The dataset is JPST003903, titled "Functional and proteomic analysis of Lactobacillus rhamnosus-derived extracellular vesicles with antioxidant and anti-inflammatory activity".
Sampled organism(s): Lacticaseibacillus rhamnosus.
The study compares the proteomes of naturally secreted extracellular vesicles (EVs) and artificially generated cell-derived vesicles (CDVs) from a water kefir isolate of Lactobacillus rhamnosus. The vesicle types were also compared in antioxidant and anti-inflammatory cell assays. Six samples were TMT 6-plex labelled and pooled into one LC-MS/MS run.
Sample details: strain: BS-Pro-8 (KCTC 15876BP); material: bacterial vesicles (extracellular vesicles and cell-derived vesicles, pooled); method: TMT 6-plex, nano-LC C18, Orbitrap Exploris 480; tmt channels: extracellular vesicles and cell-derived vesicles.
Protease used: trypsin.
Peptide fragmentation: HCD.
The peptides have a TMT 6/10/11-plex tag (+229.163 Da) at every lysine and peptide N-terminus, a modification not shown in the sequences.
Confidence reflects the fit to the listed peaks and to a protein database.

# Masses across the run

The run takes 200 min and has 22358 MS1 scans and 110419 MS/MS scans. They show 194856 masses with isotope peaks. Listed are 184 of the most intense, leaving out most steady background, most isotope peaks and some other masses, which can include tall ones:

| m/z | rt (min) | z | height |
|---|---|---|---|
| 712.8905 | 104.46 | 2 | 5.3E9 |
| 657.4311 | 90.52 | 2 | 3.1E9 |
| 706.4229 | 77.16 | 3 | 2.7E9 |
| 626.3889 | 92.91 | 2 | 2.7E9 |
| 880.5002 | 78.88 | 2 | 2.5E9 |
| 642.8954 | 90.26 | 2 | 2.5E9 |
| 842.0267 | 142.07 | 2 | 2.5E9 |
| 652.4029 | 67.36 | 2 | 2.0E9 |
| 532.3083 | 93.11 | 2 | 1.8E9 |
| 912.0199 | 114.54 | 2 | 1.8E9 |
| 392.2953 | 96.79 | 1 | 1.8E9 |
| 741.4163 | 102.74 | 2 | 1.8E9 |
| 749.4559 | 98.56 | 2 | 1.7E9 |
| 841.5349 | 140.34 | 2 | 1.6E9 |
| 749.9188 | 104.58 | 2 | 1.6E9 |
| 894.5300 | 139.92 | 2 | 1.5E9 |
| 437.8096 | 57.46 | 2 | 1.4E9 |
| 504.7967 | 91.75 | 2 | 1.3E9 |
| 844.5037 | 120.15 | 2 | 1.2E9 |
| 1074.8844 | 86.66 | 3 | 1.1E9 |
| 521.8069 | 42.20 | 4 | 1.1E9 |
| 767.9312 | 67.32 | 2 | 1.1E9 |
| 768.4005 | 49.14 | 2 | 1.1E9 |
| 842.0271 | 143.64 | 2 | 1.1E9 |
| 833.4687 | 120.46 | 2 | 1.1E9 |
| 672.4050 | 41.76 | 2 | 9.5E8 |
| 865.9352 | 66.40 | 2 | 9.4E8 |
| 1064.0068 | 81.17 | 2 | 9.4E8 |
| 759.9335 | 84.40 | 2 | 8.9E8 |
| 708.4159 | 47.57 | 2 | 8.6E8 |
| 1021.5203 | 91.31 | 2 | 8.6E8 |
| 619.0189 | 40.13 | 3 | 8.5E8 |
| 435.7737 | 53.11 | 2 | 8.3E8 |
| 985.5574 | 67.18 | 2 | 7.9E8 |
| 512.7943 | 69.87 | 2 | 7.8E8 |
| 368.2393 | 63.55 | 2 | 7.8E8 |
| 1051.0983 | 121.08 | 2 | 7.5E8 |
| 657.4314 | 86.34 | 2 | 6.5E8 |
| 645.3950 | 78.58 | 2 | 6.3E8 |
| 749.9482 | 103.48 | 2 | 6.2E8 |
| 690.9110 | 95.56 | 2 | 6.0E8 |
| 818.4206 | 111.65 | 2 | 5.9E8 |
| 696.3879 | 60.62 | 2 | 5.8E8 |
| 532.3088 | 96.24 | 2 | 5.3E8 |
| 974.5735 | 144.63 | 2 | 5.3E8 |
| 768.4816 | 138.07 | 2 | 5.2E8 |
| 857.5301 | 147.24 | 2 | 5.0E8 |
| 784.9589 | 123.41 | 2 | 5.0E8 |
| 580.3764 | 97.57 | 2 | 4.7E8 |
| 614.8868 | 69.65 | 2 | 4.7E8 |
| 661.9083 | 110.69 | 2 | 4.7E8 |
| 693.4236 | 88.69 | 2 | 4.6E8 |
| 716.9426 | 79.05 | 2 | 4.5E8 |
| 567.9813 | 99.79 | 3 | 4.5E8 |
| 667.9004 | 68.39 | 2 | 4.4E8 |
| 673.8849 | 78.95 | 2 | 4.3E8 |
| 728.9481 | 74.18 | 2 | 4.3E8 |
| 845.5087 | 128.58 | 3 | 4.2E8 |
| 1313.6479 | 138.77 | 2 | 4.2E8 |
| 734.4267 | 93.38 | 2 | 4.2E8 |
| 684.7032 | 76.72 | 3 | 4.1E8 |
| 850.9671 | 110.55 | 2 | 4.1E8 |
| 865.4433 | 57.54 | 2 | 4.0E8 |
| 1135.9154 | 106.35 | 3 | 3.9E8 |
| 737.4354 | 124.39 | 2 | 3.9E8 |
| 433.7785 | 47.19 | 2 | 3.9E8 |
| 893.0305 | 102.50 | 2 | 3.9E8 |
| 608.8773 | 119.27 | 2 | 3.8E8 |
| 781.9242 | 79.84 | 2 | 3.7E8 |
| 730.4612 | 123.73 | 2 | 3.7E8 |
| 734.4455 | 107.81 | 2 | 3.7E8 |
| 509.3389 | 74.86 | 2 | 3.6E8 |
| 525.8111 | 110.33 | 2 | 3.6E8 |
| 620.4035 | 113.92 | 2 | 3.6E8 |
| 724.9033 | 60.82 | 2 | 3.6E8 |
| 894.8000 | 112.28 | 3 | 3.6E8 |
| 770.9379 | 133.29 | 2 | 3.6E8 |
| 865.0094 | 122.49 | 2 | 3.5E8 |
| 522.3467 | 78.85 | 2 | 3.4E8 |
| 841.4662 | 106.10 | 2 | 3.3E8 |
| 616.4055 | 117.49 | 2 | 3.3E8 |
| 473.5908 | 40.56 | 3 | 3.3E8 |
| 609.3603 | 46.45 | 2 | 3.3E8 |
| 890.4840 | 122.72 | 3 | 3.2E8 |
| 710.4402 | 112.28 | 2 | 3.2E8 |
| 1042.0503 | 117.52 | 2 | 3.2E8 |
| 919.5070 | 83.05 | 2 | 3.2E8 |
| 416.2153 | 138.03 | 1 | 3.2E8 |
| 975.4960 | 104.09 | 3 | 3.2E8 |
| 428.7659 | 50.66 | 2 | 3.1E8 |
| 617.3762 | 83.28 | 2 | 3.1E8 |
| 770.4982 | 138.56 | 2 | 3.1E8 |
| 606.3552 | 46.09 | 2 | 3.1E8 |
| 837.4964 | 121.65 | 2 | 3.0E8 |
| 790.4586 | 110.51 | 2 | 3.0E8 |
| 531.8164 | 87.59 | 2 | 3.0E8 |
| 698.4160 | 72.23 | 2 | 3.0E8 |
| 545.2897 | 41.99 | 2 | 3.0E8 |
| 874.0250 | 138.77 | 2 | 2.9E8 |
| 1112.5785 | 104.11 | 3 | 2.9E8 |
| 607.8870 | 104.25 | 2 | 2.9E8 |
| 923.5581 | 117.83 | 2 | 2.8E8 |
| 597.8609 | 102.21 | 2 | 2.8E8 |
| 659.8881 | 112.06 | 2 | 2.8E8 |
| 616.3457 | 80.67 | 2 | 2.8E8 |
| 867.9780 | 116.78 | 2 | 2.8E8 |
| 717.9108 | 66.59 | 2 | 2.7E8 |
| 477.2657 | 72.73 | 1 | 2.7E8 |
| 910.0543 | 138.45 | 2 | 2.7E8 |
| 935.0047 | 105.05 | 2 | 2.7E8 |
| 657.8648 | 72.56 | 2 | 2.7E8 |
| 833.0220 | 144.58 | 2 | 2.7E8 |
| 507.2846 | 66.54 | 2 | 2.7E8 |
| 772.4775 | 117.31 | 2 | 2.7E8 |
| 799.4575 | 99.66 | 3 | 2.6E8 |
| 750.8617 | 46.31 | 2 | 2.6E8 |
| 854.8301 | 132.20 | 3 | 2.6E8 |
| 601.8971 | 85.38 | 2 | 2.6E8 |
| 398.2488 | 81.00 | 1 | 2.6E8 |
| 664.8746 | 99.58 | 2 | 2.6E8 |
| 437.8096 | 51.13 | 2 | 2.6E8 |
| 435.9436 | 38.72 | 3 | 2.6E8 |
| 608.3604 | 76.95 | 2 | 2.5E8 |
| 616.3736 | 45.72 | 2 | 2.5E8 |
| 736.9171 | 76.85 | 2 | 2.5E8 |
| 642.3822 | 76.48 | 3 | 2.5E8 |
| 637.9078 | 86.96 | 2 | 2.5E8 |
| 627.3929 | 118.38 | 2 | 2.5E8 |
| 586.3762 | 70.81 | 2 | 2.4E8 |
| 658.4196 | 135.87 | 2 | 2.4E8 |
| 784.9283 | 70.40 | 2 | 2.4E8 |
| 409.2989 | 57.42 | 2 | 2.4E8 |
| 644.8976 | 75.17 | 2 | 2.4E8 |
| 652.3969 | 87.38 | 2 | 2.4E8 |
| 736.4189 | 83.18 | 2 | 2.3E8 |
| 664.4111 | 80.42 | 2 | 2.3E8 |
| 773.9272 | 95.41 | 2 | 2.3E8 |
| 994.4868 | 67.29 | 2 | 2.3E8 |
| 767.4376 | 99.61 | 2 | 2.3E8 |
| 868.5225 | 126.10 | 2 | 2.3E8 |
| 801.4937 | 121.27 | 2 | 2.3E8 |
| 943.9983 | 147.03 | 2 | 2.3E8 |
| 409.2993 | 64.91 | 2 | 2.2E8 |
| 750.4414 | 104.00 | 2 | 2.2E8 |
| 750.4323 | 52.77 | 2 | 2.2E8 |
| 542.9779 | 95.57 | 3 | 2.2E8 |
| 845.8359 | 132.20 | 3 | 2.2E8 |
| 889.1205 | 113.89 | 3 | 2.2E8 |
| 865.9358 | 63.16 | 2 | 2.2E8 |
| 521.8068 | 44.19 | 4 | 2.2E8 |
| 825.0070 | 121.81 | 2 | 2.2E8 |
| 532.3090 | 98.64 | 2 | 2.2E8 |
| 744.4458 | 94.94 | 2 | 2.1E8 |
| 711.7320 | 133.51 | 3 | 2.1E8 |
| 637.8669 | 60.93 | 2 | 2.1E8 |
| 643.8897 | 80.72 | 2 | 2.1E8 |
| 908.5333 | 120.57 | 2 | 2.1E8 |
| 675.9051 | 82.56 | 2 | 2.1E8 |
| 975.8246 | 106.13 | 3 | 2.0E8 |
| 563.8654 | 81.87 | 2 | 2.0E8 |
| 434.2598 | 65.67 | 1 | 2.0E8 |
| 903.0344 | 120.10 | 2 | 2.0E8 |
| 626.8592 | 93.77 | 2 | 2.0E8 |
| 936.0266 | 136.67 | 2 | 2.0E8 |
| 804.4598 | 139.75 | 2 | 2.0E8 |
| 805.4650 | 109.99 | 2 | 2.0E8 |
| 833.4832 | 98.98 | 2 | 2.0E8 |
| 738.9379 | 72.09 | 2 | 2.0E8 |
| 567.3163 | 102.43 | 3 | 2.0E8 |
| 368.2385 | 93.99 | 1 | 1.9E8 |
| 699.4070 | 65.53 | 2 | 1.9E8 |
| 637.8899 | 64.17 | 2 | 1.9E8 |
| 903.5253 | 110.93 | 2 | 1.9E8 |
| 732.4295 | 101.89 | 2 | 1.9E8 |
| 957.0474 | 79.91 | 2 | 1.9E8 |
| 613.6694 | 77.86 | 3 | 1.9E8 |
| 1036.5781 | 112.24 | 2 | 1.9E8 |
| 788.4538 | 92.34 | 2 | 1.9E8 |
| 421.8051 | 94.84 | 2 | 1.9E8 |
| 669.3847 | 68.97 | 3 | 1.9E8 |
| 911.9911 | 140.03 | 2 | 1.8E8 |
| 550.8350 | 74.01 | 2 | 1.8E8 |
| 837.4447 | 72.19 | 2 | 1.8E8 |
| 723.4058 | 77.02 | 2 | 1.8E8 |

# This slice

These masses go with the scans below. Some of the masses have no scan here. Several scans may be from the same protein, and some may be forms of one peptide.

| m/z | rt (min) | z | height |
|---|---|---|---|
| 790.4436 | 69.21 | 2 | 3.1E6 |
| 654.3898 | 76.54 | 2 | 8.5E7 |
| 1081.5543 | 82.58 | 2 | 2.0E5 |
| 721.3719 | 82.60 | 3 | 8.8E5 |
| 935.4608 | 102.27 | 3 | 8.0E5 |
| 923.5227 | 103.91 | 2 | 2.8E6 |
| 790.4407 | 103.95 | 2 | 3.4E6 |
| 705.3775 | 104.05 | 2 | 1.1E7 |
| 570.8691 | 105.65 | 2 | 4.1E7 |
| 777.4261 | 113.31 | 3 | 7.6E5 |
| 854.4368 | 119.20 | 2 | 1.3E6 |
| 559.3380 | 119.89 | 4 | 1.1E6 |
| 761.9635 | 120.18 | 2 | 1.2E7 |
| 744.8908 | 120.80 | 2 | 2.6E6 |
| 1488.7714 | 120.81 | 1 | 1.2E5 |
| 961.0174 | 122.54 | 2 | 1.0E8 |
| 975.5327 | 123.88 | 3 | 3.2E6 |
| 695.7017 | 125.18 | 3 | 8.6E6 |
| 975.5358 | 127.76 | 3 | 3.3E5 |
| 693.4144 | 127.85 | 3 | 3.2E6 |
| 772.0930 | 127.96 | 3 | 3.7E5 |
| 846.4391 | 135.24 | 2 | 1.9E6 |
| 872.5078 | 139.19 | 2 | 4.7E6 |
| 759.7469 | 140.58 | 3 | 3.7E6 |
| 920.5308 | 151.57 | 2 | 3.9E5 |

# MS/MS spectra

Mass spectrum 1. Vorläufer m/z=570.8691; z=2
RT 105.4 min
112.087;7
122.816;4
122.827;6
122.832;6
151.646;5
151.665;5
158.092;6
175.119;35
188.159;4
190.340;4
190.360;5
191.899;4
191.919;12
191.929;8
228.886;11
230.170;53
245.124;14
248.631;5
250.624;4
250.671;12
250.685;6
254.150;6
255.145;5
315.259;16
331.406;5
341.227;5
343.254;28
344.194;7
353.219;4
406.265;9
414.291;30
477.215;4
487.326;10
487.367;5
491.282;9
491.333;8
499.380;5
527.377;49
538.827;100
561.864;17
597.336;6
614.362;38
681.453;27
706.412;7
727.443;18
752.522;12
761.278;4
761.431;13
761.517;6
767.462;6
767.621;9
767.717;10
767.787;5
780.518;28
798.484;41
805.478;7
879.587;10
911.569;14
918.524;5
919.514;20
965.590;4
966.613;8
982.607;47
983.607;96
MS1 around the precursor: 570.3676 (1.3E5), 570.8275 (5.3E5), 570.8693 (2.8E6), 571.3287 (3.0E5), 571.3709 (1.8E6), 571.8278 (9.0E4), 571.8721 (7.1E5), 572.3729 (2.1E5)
Best candidate: LALPGVVSR
Assignment confidence: firm
From: Probable manganese-dependent inorganic pyrophosphatase (H0N82_04695, A0A853J2F6)
Peak assignments:
ion	m/z
imm R-NH3	112.087
y1-NH3	158.092
y1	175.119
cleaved tag	230.170
y2-NH3	245.124
PGV internal	254.150
a1	315.259
b1	343.254
y3-NH3	344.194
PGVV internal	353.219
b2	414.291
a3	499.380
b3	527.377
precursor-H2O++	561.864
y6-NH3	597.336
y6	614.362
b5	681.453
y7	727.443
a6	752.522
b6	780.518
y8	798.484
b7	879.587
b8	966.613

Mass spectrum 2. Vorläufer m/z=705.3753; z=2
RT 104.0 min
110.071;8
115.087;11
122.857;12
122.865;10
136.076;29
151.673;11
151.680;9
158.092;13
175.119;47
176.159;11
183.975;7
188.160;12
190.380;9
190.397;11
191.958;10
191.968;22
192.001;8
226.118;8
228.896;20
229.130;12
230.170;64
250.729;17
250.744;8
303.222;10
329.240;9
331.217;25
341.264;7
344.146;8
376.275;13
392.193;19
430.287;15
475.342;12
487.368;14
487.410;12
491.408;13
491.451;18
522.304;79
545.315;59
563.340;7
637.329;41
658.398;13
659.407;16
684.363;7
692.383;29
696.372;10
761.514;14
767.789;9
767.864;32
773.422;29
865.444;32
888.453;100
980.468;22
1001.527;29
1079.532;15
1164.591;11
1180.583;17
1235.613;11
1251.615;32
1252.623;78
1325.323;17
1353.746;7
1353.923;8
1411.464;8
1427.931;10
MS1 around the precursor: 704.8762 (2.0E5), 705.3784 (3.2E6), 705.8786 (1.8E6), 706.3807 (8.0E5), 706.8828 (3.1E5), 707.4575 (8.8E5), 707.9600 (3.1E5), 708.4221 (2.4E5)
Best candidate: TVDLDDIYAR
Assignment confidence: firm
From: Probable manganese-dependent inorganic pyrophosphatase (H0N82_04695, A0A853J2F6)
Peak assignments:
ion	m/z
imm Y	136.076
y1-NH3	158.092
y1	175.119
y2-NH3	229.130
cleaved tag	230.170
a1	303.222
b1	331.217
DLD internal	344.146
y3-NH3	392.193
b2	430.287
y4	522.304
b3	545.315
y5	637.329
b4	658.398
precursor-H2O++	696.372
b5	773.422
y7	865.444
b6	888.453
y8	980.468
b7	1001.527
y9	1079.532
b8	1164.591

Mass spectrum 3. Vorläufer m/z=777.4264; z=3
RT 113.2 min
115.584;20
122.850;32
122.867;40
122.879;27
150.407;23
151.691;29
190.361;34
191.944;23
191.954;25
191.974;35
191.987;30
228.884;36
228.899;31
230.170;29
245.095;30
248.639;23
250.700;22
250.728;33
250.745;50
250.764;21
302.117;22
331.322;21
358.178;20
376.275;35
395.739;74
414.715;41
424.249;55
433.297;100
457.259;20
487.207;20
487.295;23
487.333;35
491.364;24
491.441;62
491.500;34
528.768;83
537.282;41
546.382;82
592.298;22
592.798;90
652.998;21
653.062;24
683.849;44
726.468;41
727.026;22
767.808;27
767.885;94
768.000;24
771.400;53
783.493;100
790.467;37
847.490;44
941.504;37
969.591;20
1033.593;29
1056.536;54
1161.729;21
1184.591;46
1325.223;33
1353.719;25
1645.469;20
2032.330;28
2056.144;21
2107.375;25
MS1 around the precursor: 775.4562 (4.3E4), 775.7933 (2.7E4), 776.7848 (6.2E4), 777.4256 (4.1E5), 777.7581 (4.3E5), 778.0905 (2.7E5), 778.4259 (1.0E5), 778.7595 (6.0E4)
Best candidate: HQFEGLDQISVGPM(ox)LGK
Assignment confidence: firm
From: Ribose-phosphate pyrophosphokinase (BWR10_14180, A0A0E3CPC6)
Peak assignments:
ion	m/z
cleaved tag	230.170
GPM(ox) internal	302.117
PM(ox)L internal	358.178
y1	376.275
y5++	395.739
b5++	414.715
y6++	424.249
y2	433.297
b7++	528.768
y3	546.382
b8++	592.798
b10-H2O++	683.849
y5-CH4SO	726.468
b4	771.400
y6-CH4SO	783.493
y5	790.467
y6	847.490
b6	941.504
y8-CH4SO	969.591
y8	1033.593
b7	1056.536
b8	1184.591

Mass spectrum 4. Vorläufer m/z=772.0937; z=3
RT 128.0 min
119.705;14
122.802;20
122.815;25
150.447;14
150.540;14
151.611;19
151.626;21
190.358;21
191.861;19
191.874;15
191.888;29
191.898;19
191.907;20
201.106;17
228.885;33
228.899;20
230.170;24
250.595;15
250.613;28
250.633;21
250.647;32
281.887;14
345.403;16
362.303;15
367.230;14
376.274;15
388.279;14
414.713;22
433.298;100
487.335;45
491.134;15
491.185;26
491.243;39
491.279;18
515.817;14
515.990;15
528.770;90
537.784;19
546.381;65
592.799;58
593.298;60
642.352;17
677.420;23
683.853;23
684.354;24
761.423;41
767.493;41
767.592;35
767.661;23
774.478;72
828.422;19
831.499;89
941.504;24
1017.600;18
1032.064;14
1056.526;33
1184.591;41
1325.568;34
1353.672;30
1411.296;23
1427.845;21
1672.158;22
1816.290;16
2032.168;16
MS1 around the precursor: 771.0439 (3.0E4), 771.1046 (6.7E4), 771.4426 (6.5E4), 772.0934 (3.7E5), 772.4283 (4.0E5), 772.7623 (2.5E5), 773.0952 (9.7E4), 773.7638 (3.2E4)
Compared with scan 3, this peptide measures about 16.00 Da lighter. The peaks in common include that scan's b6, b7, b7++, b8, b8++, y1, y2 and y3. Shifted by that mass: that scan's y5 to 774.478, y6 to 831.499, y8 to 1017.600.
Best candidate: HQFEGLDQISVGPMLGK
Assignment confidence: firm
From: Ribose-phosphate pyrophosphokinase (BWR10_14180, A0A0E3CPC6)
Peak assignments:
ion	m/z
cleaved tag	230.170
b1	367.230
y1	376.274
b5++	414.713
y2	433.298
b7++	528.770
y3	546.381
b8++	592.799
b8++ isotope	593.298
b3	642.352
y4	677.420
b10-H2O++	683.853
b10-H2O++ isotope	684.354
y5	774.478
b5	828.422
y6	831.499
b6	941.504
y8	1017.600
b7	1056.526
b8	1184.591

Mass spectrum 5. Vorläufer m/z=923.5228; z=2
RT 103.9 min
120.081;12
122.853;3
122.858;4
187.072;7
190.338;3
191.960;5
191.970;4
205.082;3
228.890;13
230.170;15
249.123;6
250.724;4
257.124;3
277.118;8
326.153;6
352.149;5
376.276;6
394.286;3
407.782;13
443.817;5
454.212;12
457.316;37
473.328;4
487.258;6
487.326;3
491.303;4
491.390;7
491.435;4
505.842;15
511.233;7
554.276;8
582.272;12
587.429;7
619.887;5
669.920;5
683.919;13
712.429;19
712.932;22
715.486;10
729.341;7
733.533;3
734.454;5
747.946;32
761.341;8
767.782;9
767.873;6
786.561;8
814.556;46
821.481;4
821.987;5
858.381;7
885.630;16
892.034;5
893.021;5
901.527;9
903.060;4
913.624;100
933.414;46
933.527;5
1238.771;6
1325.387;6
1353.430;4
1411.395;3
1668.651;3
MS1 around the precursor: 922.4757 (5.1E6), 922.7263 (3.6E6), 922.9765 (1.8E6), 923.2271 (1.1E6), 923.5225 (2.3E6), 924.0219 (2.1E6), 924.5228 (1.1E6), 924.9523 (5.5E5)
Best candidate: KQVVPPMQGAFEG
Assignment confidence: firm
From: Probable manganese-dependent inorganic pyrophosphatase (H0N82_04695, A0A853J2F6)
Peak assignments:
ion	m/z
imm F	120.081
y2-H2O	187.072
y2	205.082
cleaved tag	230.170
FE-CO internal	249.123
QGA internal	257.124
FE internal	277.118
PPM internal	326.153
y3	352.149
PPMQ internal	454.212
PPMQG internal	511.233
PPMQGA internal	582.272
b1	587.429
b7++	619.887
b8++	683.919
b9++	712.429
b9++ isotope	712.932
b2	715.486
b10++	747.946
a3	786.561
b3	814.556
b11++	821.481
b11++ isotope	821.987
a4	885.630
b4	913.624
y9	933.414
b7	1238.771

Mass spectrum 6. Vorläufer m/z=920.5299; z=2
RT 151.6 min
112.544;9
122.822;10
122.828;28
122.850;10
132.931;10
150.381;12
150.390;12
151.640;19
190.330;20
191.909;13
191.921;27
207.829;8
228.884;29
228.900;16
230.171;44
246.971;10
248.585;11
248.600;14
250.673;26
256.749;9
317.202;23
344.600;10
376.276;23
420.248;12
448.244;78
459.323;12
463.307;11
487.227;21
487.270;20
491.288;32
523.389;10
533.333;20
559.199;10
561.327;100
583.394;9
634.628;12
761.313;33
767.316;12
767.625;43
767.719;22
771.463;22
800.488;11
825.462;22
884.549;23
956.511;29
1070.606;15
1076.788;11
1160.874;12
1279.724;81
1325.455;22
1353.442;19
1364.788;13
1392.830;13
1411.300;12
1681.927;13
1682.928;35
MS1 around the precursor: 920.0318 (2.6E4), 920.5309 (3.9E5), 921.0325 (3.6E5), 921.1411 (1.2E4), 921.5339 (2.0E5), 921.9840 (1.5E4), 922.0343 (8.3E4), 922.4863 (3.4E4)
Best candidate: SMLPLLMFTNSK
Assignment confidence: firm
From: Divalent metal cation transporter (BWR10_11575, A0A0E3CNK6)
Peak assignments:
ion	m/z
cleaved tag	230.171
b1	317.202
y1	376.276
a2	420.248
b2	448.244
y2	463.307
a3	533.333
b3	561.327
b5	771.463
y5	825.462
b6	884.549
y6	956.511
y9	1279.724
y10	1392.830

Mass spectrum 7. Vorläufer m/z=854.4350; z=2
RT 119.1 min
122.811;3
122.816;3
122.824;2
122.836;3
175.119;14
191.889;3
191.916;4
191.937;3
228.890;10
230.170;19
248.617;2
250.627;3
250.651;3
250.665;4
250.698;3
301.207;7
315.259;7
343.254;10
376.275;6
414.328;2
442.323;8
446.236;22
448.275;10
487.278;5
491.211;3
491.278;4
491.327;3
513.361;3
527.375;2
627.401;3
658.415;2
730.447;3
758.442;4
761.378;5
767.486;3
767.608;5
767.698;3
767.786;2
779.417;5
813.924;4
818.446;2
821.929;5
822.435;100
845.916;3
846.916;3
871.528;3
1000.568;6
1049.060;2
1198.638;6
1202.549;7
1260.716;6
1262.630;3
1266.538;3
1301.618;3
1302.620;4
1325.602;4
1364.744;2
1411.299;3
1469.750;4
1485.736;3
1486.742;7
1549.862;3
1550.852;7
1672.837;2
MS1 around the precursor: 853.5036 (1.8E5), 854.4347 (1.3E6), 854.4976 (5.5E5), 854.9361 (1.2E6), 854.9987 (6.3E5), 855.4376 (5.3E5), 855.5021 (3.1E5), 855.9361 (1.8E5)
Best candidate: LVANMLEM(ox)DGVDR
Assignment confidence: firm
From: Ribose-phosphate pyrophosphokinase (BWR10_14180, A0A0E3CPC6)
Peak assignments:
ion	m/z
y1	175.119
cleaved tag	230.170
a1	315.259
b1	343.254
a2	414.328
b2	442.323
y4	446.236
b3	513.361
b4	627.401
a5	730.447
b5	758.442
precursor-CH4SO++	822.435
precursor-NH3++	845.916
b6	871.528
b7	1000.568
b9-CH4SO	1198.638
y11-CH4SO	1202.549
b9	1262.630
y11	1266.538
y12-CH4SO	1301.618
b10-NH3	1302.620
b12-CH4SO	1469.750

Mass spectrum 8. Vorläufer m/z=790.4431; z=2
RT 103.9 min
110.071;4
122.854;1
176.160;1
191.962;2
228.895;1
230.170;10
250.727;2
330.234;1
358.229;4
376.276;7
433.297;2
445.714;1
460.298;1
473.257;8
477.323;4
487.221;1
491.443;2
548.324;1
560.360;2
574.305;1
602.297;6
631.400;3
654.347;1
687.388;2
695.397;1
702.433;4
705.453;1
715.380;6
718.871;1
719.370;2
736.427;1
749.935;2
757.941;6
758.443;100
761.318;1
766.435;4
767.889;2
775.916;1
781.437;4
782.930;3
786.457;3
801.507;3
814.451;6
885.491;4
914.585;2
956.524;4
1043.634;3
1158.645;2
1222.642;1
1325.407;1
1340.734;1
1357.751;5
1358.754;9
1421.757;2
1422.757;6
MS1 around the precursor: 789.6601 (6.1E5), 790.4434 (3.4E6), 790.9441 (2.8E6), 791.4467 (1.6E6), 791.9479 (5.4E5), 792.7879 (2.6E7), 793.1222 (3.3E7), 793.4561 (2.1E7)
Best candidate: QDELVAAM(ox)TK
Assignment confidence: firm
From: Probable manganese-dependent inorganic pyrophosphatase (H0N82_04695, A0A853J2F6)
Peak assignments:
ion	m/z
cleaved tag	230.170
a1	330.234
b1	358.229
y1	376.276
y2-NH3	460.298
b2	473.257
y2	477.323
y3-CH4SO	560.360
a3	574.305
b3	602.297
y4-CH4SO	631.400
a4	687.388
y4	695.397
y5-CH4SO	702.433
b4	715.380
precursor-CH4SO++	758.443
y5	766.435
precursor-H2O++	781.437
a5	786.457
y6-CH4SO	801.507
b5	814.451
b6	885.491
y7-CH4SO	914.585
b7	956.524
y8-CH4SO	1043.634

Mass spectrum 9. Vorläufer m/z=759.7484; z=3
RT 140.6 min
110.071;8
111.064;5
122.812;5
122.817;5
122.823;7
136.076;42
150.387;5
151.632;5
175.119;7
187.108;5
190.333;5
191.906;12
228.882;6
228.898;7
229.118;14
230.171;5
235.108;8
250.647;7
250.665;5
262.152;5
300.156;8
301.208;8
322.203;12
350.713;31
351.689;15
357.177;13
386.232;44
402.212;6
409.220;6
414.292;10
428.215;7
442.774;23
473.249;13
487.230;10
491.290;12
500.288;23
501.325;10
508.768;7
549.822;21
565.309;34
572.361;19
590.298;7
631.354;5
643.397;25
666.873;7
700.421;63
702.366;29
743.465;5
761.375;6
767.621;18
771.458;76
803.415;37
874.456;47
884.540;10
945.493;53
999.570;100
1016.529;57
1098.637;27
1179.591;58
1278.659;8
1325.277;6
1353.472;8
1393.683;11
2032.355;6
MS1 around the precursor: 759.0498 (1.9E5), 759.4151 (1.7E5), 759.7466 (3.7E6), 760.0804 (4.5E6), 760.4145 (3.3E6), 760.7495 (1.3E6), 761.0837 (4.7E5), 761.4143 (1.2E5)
Best candidate: ALSAAGALDVYAAATHGVFSR
Assignment confidence: firm
From: Ribose-phosphate pyrophosphokinase (BWR10_14180, A0A0E3CPC6)
Peak assignments:
ion	m/z
imm H	110.071
imm Y	136.076
y1	175.119
LD internal	229.118
cleaved tag	230.171
YA internal	235.108
y2	262.152
ALD internal	300.156
b1	301.208
y6++	351.689
GALD internal	357.177
y7++	402.212
y3	409.220
b2	414.292
y9++	473.249
b3	501.325
y10++	508.768
y5	565.309
b4	572.361
y11++	590.298
b5	643.397
b6	700.421
y6	702.366
a7	743.465
b7	771.458
y7	803.415
y8	874.456
b8	884.540
y9	945.493
b9	999.570
y10	1016.529
b10	1098.637
y11	1179.591
y12	1278.659
y13	1393.683

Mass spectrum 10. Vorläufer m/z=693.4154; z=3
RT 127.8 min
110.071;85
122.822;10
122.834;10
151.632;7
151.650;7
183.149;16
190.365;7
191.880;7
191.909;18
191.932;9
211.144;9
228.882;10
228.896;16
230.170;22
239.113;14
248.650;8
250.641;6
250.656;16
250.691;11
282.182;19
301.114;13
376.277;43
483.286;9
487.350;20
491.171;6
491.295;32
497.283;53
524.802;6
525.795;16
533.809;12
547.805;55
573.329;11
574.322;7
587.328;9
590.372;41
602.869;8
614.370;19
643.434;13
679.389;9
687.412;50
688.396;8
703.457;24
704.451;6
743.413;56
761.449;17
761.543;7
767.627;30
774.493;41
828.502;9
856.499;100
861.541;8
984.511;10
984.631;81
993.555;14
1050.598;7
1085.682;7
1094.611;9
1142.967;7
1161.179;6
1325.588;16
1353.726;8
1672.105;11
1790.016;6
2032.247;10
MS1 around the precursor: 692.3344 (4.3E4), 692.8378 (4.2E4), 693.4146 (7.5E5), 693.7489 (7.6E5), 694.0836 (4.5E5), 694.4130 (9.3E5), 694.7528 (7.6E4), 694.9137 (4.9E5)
Best candidate: ALAEELHTPIAIVDK
Assignment confidence: firm
From: Ribose-phosphate pyrophosphokinase (BWR10_14180, A0A0E3CPC6)
Peak assignments:
ion	m/z
imm H	110.071
PI-CO internal	183.149
PI internal	211.144
cleaved tag	230.170
HT internal	239.113
PIA internal	282.182
y1	376.277
b7++	497.283
b8++	547.805
b9-H2O++	587.328
y3	590.372
y9-H2O++	602.869
b4	614.370
b11-H2O++	679.389
precursor-H2O+++	687.412
b11++	688.396
y4	703.457
b5	743.413
y5	774.493
a6	828.502
b6	856.499
y7	984.631
b7	993.555
y8	1085.682
b8	1094.611

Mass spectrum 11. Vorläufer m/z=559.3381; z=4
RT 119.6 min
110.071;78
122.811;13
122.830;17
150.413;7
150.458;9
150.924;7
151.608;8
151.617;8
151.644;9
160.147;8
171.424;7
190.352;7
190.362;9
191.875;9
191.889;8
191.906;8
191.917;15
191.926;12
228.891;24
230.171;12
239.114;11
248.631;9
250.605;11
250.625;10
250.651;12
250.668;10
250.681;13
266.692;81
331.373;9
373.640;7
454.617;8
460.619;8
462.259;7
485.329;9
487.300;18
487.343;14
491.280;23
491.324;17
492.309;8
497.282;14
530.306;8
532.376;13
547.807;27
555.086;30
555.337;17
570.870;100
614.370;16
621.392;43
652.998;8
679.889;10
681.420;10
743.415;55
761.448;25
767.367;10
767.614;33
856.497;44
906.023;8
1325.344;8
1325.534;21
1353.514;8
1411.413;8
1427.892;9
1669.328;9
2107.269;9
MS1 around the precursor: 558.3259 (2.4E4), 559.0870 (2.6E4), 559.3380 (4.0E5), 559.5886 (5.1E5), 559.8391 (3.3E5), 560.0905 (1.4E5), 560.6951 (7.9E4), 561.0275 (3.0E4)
Relative to scan 10, the neutral mass is about 156.10 Da heavier. The peaks in common include that scan's b4, b5, b6, b7++ and b8++. Shifted by that mass: that scan's y1 to 532.376 (y2 here).
Best candidate: ALAEELHTPIAIVDKR
Assignment confidence: good
From: Ribose-phosphate pyrophosphokinase (BWR10_14180, A0A0E3CPC6)
Peak assignments:
ion	m/z
imm H	110.071
cleaved tag	230.171
HT internal	239.114
y2++	266.692
b3	485.329
b7++	497.282
y2	532.376
b8++	547.807
precursor-NH3++++	555.086
precursor-NH3++++ isotope	555.337
y8++	570.870
b4	614.370
y9++	621.392
b5	743.415
b6	856.497

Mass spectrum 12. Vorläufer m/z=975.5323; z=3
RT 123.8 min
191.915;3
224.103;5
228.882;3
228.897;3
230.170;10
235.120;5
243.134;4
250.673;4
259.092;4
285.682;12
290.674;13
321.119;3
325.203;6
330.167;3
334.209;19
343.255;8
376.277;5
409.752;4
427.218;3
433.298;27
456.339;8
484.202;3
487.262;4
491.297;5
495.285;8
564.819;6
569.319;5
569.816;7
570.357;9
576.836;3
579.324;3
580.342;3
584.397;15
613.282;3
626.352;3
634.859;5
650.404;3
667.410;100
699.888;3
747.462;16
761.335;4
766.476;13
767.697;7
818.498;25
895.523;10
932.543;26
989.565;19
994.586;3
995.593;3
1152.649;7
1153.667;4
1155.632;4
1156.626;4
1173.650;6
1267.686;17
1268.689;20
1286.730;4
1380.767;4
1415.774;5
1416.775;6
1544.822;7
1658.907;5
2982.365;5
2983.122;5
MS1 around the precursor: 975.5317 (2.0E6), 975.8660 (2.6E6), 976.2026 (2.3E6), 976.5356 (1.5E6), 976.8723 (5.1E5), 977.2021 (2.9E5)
Best candidate: LIQYANGPSLEEIN(deam)GTVEVPHGK
Assignment confidence: good
From: Divalent metal cation transporter (BWR10_11575, A0A0E3CNK6)
Peak assignments:
ion	m/z
cleaved tag	230.170
PH internal	235.120
LE internal	243.134
EE internal	259.092
y3++	285.682
SLE internal	330.167
y4++	334.209
b1	343.255
y1	376.277
PSLE internal	427.218
y2	433.298
b2	456.339
y3	570.357
y9++	576.836
b3	584.397
y4	667.410
b4	747.462
y5	766.476
b5	818.498
y6	895.523
b6	932.543
b7	989.565
y7	994.586
y7 isotope	995.593
y9	1152.649
b9-H2O	1155.632
b9-NH3	1156.626
b9	1173.650
y10	1267.686
y10 isotope	1268.689
b10	1286.730
y11	1380.767
b11	1415.774
b11 isotope	1416.775
b12	1544.822

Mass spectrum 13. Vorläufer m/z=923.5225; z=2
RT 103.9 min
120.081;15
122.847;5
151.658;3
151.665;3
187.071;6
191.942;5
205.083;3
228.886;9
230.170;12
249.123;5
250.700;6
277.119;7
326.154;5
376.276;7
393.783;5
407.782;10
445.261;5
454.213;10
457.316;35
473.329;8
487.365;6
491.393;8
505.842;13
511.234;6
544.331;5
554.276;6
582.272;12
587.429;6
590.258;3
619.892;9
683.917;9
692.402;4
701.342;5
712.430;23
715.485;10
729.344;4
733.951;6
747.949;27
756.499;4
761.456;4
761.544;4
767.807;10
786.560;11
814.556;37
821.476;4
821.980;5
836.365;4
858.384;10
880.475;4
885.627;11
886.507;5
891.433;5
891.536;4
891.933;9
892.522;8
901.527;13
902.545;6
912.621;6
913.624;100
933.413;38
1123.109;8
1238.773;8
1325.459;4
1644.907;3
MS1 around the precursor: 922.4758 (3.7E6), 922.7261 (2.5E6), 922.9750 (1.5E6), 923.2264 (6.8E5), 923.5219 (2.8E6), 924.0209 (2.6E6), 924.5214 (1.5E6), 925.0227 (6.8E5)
Same precursor as scan 5 and at about the same time. Recurring here: that scan's b7, b7++, b8++, b9++, b10++, b11++, y2 and y9.
Best candidate: KQVVPPMQGAFEG
Assignment confidence: firm
From: Probable manganese-dependent inorganic pyrophosphatase (H0N82_04695, A0A853J2F6)
Peak assignments:
ion	m/z
imm F	120.081
y2-H2O	187.071
y2	205.083
cleaved tag	230.170
FE-CO internal	249.123
FE internal	277.119
PPM internal	326.154
PPMQ internal	454.213
PPMQG internal	511.234
PPMQGA internal	582.272
b1	587.429
y6-H2O	590.258
b7++	619.892
b8++	683.917
b9++	712.430
b2	715.485
b10++	747.949
a3	786.560
b3	814.556
b11++	821.476
b11++ isotope	821.980
y8	836.365
a4	885.627
b4	913.624
y9	933.413
b7	1238.773

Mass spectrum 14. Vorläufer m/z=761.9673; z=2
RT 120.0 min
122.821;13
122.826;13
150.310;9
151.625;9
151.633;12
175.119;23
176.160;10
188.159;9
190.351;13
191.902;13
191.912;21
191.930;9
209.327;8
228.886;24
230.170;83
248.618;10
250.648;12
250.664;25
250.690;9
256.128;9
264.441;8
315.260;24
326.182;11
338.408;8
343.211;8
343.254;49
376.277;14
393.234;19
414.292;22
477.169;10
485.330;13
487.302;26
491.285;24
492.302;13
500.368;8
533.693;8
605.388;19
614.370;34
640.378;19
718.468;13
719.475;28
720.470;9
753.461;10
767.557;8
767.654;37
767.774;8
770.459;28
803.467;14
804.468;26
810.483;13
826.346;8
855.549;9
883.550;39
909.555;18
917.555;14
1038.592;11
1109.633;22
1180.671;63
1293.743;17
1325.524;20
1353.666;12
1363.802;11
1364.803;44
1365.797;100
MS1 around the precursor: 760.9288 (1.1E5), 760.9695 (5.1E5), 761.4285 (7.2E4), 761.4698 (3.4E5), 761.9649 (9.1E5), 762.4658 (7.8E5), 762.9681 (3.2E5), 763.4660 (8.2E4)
Best candidate: IAAEVGLPLSPAR
Assignment confidence: good
From: Ribose-phosphate pyrophosphokinase (BWR10_14180, A0A0E3CPC6)
Peak assignments:
ion	m/z
y1	175.119
cleaved tag	230.170
SPA internal	256.128
a1	315.260
y3-NH3	326.182
y3	343.211
b1	343.254
b2	414.292
b3	485.330
b4	614.370
y6	640.378
y7	753.461
b6	770.459
y8	810.483
a7	855.549
b7	883.550
y9	909.555
y10	1038.592
y11	1109.633
y12	1180.671

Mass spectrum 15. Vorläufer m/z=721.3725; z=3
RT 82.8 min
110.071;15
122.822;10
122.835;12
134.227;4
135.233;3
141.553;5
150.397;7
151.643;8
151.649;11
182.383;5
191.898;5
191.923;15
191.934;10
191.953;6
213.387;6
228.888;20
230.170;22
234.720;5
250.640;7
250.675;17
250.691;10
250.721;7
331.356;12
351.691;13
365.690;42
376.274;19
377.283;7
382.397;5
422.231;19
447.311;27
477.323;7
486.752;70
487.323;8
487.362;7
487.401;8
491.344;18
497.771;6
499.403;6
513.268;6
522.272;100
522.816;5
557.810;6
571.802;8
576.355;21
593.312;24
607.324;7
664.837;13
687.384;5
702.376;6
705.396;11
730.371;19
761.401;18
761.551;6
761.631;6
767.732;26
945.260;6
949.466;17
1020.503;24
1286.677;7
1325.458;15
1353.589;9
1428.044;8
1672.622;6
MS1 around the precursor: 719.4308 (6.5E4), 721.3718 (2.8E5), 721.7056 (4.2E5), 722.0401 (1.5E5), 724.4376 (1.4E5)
Best candidate: YEAHLEAVADEEEAK
Assignment confidence: firm
From: Divalent metal cation transporter (BWR10_11575, A0A0E3CNK6)
Peak assignments:
ion	m/z
imm H	110.071
cleaved tag	230.170
b4++	365.690
y1	376.274
b5++	422.231
y2	447.311
b6++	486.752
b7-H2O++	513.268
b2	522.272
b8++	571.802
y3	576.355
b3	593.312
b9++	607.324
b10++	664.837
y4-H2O	687.384
a4	702.376
y4	705.396
b4	730.371
y6	949.466
y7	1020.503

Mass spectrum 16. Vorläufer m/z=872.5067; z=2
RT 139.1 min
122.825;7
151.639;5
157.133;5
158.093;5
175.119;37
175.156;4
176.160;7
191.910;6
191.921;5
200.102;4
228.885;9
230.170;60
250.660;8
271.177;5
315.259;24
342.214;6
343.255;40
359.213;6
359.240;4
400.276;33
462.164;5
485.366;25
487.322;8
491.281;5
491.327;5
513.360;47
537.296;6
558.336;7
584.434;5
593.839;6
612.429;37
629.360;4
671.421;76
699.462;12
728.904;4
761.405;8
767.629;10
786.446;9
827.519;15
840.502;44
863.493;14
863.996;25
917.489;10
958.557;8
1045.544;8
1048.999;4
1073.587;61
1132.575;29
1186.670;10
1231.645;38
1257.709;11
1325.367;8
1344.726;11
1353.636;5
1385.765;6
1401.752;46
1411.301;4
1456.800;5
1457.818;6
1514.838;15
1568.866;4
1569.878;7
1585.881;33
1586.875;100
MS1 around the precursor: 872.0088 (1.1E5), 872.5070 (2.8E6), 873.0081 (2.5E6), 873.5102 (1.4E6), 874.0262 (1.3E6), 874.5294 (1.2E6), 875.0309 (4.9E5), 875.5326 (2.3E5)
Best candidate: LGIVSQMDLAQAIR
Assignment confidence: firm
From: Divalent metal cation transporter (BWR10_11575, A0A0E3CNK6)
Peak assignments:
ion	m/z
y1-NH3	158.093
y1	175.119
AQ internal	200.102
cleaved tag	230.170
y2-NH3	271.177
a1	315.259
y3-NH3	342.214
b1	343.255
y3	359.240
b2	400.276
SQMD internal	462.164
a3	485.366
b3	513.360
y5	558.336
a4	584.434
b4	612.429
y6	671.421
b5	699.462
y7	786.446
b6	827.519
precursor-H2O++	863.493
precursor-NH3++	863.996
y8	917.489
b7	958.557
y9	1045.544
b8	1073.587
y10	1132.575
b9	1186.670
y11	1231.645
b10	1257.709
y12	1344.726
b11	1385.765
y13	1401.752
b12	1456.800
b13	1569.878

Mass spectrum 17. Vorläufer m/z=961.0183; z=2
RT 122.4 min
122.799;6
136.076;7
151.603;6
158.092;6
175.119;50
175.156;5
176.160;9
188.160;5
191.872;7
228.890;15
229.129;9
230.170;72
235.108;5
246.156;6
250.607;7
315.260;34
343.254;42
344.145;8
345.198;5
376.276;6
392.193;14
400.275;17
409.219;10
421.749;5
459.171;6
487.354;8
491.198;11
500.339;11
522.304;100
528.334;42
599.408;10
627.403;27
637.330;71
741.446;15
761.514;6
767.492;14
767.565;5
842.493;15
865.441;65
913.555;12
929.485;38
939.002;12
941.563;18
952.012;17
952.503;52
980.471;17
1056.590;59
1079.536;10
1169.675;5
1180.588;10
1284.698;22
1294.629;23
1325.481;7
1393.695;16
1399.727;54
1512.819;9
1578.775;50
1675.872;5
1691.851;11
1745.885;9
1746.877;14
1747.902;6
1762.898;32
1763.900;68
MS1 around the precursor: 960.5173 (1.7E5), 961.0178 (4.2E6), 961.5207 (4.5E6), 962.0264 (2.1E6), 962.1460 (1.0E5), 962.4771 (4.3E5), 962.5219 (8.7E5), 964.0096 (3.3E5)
Relative to scan 2, the neutral mass is about 511.29 Da heavier. Shared peaks include scan 2's y1, y4, y5, y7, y8 and y9. Moved by the same mass: that scan's b1 to 842.493 (b6 here), b2 to 941.563 (b7 here), b3 to 1056.590 (b8 here), b4 to 1169.675 (b9 here), b5 to 1284.698 (b10 here).
Best candidate: IGQVNTVDLDDIYAR
Assignment confidence: firm
From: Probable manganese-dependent inorganic pyrophosphatase (H0N82_04695, A0A853J2F6)
Peak assignments:
ion	m/z
imm Y	136.076
y1-NH3	158.092
y1	175.119
y2-NH3	229.129
cleaved tag	230.170
YA internal	235.108
y2	246.156
a1	315.260
b1	343.254
DLD internal	344.145
y3-NH3	392.193
b2	400.275
y3	409.219
DLDD internal	459.171
a3	500.339
y4	522.304
b3	528.334
a4	599.408
b4	627.403
y5	637.330
b5	741.446
b6	842.493
y7	865.441
b7	941.563
precursor-H2O++	952.012
precursor-NH3++	952.503
y8	980.471
b8	1056.590
y9	1079.536
b9	1169.675
y10	1180.588
b10	1284.698
y11	1294.629
y12	1393.695
b11	1399.727
b12	1512.819
y14	1578.775
b13	1675.872

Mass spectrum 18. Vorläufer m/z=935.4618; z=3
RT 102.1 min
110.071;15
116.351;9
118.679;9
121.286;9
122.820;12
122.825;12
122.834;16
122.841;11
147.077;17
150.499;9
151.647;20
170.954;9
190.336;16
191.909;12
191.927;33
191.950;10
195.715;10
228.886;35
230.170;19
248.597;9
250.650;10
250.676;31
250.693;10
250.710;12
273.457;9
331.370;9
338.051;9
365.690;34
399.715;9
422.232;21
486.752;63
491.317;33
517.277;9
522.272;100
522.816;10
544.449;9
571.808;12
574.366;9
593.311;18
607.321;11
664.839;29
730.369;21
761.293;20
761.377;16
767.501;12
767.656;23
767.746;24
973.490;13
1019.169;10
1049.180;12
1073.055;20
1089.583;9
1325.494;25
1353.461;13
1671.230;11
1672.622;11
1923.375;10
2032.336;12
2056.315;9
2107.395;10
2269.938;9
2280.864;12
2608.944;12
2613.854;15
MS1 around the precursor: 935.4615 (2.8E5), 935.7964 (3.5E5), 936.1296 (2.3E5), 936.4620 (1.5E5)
Against scan 15, this peptide measures about 642.27 Da heavier. The peaks in common include that scan's b3, b4, b4++, b5++, b6++, b8++, b9++ and b10++. Shifted by that mass: scan 15's y2 to 1089.583 (y8 here).
Best candidate: YEAHLEAVADEEEAKANDDVQ
Assignment confidence: firm
From: Divalent metal cation transporter (BWR10_11575, A0A0E3CNK6)
Peak assignments:
ion	m/z
imm H	110.071
y1	147.077
cleaved tag	230.170
b4++	365.690
b5++	422.232
b6++	486.752
b2	522.272
b8++	571.808
b3	593.311
b9++	607.321
b10++	664.839
b4	730.369
y8	1089.583

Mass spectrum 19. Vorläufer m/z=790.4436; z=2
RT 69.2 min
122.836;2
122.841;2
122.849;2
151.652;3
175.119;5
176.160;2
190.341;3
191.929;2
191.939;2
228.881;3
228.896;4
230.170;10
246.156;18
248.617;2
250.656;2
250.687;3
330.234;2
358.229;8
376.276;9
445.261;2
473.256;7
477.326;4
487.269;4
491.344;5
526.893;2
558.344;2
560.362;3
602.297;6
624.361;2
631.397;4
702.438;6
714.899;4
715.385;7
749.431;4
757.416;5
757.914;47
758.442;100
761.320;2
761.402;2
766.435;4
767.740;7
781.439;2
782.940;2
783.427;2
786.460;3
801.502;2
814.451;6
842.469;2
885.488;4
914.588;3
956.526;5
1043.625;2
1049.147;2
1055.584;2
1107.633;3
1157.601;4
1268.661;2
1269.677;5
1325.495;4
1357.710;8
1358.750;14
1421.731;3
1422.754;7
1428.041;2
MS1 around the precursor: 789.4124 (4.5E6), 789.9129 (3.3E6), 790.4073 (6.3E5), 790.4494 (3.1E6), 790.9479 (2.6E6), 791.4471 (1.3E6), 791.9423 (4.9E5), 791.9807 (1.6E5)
The same precursor as scan 8, but 35 min earlier. Recurring here: that scan's b3, b4, b5, b6, b7, y1, y2 and y5.
Best candidate: QDELVAAM(ox)TK
Assignment confidence: firm
From: Probable manganese-dependent inorganic pyrophosphatase (H0N82_04695, A0A853J2F6)
Peak assignments:
ion	m/z
cleaved tag	230.170
a1	330.234
b1	358.229
y1	376.276
a2	445.261
b2	473.256
y2	477.326
y3-CH4SO	560.362
b3	602.297
y3	624.361
y4-CH4SO	631.397
y5-CH4SO	702.438
b4	715.385
precursor-CH4SO++	758.442
y5	766.435
precursor-H2O++	781.439
a5	786.460
y6-CH4SO	801.502
b5	814.451
b6	885.488
y7-CH4SO	914.588
b7	956.526
y8-CH4SO	1043.625
y8	1107.633

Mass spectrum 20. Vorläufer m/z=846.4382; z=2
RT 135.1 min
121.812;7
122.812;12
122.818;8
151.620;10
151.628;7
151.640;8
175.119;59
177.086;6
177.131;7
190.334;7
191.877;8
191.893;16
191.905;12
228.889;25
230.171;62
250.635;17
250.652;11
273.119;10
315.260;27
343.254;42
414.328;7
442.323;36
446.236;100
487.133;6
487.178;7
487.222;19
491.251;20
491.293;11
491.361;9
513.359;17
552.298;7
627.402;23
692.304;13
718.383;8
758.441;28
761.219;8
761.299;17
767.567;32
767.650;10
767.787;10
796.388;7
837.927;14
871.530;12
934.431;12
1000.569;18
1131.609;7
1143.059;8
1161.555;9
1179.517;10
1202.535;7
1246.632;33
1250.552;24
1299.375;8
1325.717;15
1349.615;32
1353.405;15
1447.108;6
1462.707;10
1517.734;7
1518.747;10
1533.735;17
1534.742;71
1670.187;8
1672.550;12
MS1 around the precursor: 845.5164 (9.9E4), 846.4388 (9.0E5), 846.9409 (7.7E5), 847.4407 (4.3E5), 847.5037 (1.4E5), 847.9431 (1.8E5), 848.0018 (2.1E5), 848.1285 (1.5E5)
Relative to scan 7, the neutral mass is about 15.99 Da lighter. Recurring here: that scan's b2, b3, b4, b5, b6, b7, y1 and y4. Shifted by that mass: that scan's b9 to 1246.632, y11 to 1250.552.
Best candidate: LVANMLEMDGVDR
Assignment confidence: firm
From: Ribose-phosphate pyrophosphokinase (BWR10_14180, A0A0E3CPC6)
Peak assignments:
ion	m/z
y1	175.119
cleaved tag	230.171
y2-NH3	273.119
a1	315.260
b1	343.254
a2	414.328
b2	442.323
y4	446.236
b3	513.359
b4	627.402
y6	692.304
b5	758.441
precursor-NH3++	837.927
b6	871.530
y8	934.431
b7	1000.569
b8	1131.609
y10	1179.517
b9	1246.632
y11	1250.552
y12	1349.615

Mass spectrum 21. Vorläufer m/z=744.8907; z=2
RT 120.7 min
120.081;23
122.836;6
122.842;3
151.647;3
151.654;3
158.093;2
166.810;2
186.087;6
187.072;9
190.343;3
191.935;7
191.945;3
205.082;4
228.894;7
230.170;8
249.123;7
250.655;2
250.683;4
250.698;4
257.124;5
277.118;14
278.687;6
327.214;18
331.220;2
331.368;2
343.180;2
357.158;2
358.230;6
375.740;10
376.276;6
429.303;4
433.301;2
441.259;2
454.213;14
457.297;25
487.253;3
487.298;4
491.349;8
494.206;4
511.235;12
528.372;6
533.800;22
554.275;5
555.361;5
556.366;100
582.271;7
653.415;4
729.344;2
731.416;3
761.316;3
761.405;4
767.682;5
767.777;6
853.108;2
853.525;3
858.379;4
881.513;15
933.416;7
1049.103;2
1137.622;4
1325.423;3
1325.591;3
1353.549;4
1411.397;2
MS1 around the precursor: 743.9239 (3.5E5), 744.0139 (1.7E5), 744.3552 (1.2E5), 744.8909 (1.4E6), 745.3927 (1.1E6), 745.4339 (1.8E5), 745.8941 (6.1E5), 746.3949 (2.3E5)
Compared with scan 13, this peptide measures about 357.26 Da lighter. Shared peaks include that scan's y2 and y9. Moved by the same mass: scan 13's b2 to 358.230 (b1 here), b3 to 457.297 (b2 here), b4 to 556.366 (b3 here), b7 to 881.513 (b6 here).
Best candidate: QVVPPMQGAFEG
Assignment confidence: firm
From: Probable manganese-dependent inorganic pyrophosphatase (H0N82_04695, A0A853J2F6)
Peak assignments:
ion	m/z
imm F	120.081
QG-CO internal	158.093
QG internal	186.087
y2-H2O	187.072
y2	205.082
cleaved tag	230.170
FE-CO internal	249.123
QGA internal	257.124
FE internal	277.118
PMQ internal	357.158
b1	358.230
a2	429.303
PPMQ internal	454.213
b2	457.297
PPMQG internal	511.235
a3	528.372
b3	556.366
PPMQGA internal	582.271
b4	653.415
b6	881.513
y9	933.416
b9	1137.622

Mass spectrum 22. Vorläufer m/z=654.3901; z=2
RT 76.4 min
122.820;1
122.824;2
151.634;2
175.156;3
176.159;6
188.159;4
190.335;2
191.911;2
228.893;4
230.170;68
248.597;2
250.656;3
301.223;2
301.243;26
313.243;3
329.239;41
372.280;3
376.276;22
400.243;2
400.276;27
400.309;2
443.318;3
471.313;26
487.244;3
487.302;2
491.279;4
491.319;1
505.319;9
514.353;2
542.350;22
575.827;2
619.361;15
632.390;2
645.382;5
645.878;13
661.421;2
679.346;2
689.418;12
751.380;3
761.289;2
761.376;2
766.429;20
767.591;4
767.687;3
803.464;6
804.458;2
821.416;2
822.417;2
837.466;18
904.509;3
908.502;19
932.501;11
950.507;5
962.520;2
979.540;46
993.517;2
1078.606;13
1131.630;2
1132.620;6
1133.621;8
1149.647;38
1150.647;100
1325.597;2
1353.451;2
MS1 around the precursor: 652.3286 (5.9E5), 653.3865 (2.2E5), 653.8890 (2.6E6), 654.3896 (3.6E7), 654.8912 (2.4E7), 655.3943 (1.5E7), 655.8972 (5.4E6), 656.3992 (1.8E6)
Best candidate: VAAAFNEK
Assignment confidence: firm
From: Probable manganese-dependent inorganic pyrophosphatase (H0N82_04695, A0A853J2F6)
Peak assignments:
ion	m/z
cleaved tag	230.170
a1	301.243
b1	329.239
a2	372.280
y1	376.276
b2	400.276
a3	443.318
b3	471.313
y2-H2O	487.302
y2	505.319
a4	514.353
b4	542.350
y3	619.361
precursor-H2O++	645.382
precursor-NH3++	645.878
a5	661.421
b5	689.418
y4	766.429
b6	803.464
y5	837.466
a7	904.509
y6	908.502
b7	932.501
y7-NH3	962.520
y7	979.540

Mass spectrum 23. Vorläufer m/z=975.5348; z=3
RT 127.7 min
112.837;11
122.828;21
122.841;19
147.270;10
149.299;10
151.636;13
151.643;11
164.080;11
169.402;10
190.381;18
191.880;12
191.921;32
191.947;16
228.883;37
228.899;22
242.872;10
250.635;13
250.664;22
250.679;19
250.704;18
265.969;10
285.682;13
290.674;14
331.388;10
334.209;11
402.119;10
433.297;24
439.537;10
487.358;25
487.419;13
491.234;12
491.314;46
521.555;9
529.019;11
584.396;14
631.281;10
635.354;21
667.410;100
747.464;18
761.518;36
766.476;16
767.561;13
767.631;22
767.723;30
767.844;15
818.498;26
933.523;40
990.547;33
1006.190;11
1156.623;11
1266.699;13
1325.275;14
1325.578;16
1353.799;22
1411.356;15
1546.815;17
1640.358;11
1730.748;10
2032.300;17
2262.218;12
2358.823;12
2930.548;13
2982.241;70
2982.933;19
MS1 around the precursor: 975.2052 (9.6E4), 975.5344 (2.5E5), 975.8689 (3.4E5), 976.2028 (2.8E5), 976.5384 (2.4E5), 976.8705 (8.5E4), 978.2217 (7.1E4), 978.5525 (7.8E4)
Same precursor as scan 12, but 4 min later. A modification may sit on another residue here, which would move the fragments between the two sites. The peaks in common include that scan's b3, b4, b5, y2, y3++, y4, y4++ and y5.
Best candidate: LIQYAN(deam)GPSLEEINGTVEVPHGK
Assignment confidence: good
From: Divalent metal cation transporter (BWR10_11575, A0A0E3CNK6)
Peak assignments:
ion	m/z
y3++	285.682
y4++	334.209
y2	433.297
b3	584.396
y4	667.410
b4	747.464
y5	766.476
b5	818.498
b6	933.523
b7	990.547
b9-H2O	1156.623
y10	1266.699

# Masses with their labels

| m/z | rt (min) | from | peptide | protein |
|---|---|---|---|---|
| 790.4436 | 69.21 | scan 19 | QDELVAAM(ox)TK | Probable manganese-dependent inorganic pyrophosphatase (A0A853J2F6) |
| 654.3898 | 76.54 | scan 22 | VAAAFNEK | Probable manganese-dependent inorganic pyrophosphatase (A0A853J2F6) |
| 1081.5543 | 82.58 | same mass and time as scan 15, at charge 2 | YEAHLEAVADEEEAK | Divalent metal cation transporter (A0A0E3CNK6) |
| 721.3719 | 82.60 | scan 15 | YEAHLEAVADEEEAK | Divalent metal cation transporter (A0A0E3CNK6) |
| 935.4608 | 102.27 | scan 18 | YEAHLEAVADEEEAKANDDVQ | Divalent metal cation transporter (A0A0E3CNK6) |
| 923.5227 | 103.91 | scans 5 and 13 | KQVVPPMQGAFEG | Probable manganese-dependent inorganic pyrophosphatase (A0A853J2F6) |
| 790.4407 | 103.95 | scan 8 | QDELVAAM(ox)TK | Probable manganese-dependent inorganic pyrophosphatase (A0A853J2F6) |
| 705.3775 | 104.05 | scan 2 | TVDLDDIYAR | Probable manganese-dependent inorganic pyrophosphatase (A0A853J2F6) |
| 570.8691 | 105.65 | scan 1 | LALPGVVSR | Probable manganese-dependent inorganic pyrophosphatase (A0A853J2F6) |
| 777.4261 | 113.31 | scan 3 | HQFEGLDQISVGPM(ox)LGK | Ribose-phosphate pyrophosphokinase (A0A0E3CPC6) |
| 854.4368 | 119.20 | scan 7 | LVANMLEM(ox)DGVDR | Ribose-phosphate pyrophosphokinase (A0A0E3CPC6) |
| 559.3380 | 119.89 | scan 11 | ALAEELHTPIAIVDKR | Ribose-phosphate pyrophosphokinase (A0A0E3CPC6) |
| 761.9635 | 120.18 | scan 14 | IAAEVGLPLSPAR | Ribose-phosphate pyrophosphokinase (A0A0E3CPC6) |
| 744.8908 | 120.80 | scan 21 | QVVPPMQGAFEG | Probable manganese-dependent inorganic pyrophosphatase (A0A853J2F6) |
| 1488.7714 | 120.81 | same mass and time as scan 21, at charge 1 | QVVPPMQGAFEG | Probable manganese-dependent inorganic pyrophosphatase (A0A853J2F6) |
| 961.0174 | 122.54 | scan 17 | IGQVNTVDLDDIYAR | Probable manganese-dependent inorganic pyrophosphatase (A0A853J2F6) |
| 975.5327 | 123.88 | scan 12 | LIQYANGPSLEEIN(deam)GTVEVPHGK | Divalent metal cation transporter (A0A0E3CNK6) |
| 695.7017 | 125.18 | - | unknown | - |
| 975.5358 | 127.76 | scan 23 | LIQYAN(deam)GPSLEEINGTVEVPHGK | Divalent metal cation transporter (A0A0E3CNK6) |
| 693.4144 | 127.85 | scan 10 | ALAEELHTPIAIVDK | Ribose-phosphate pyrophosphokinase (A0A0E3CPC6) |
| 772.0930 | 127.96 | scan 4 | HQFEGLDQISVGPMLGK | Ribose-phosphate pyrophosphokinase (A0A0E3CPC6) |
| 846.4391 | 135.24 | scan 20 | LVANMLEMDGVDR | Ribose-phosphate pyrophosphokinase (A0A0E3CPC6) |
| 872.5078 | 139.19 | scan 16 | LGIVSQMDLAQAIR | Divalent metal cation transporter (A0A0E3CNK6) |
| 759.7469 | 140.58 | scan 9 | ALSAAGALDVYAAATHGVFSR | Ribose-phosphate pyrophosphokinase (A0A0E3CPC6) |
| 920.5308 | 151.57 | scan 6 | SMLPLLMFTNSK | Divalent metal cation transporter (A0A0E3CNK6) |

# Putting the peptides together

- Scans 1, 2, 5, 8, 13, 17, 19, 21 and 22: 7 peptides of Probable manganese-dependent inorganic pyrophosphatase (H0N82_04695, A0A853J2F6). These scans cover residues 216-240, 274-281, 288-296 and 298-310 of its 310 residues.
- Scans 3, 4, 7, 9, 10, 11, 14 and 20: 6 peptides of Ribose-phosphate pyrophosphokinase (BWR10_14180, A0A0E3CPC6). These scans cover residues 19-31, 111-123, 179-194, 229-249 and 275-291 of its 306 residues.
- Scans 6, 12, 15, 16, 18 and 23: 5 peptides of Divalent metal cation transporter (BWR10_11575, A0A0E3CNK6). These scans cover residues 13-35, 96-109, 423-434 and 515-535 of its 535 residues.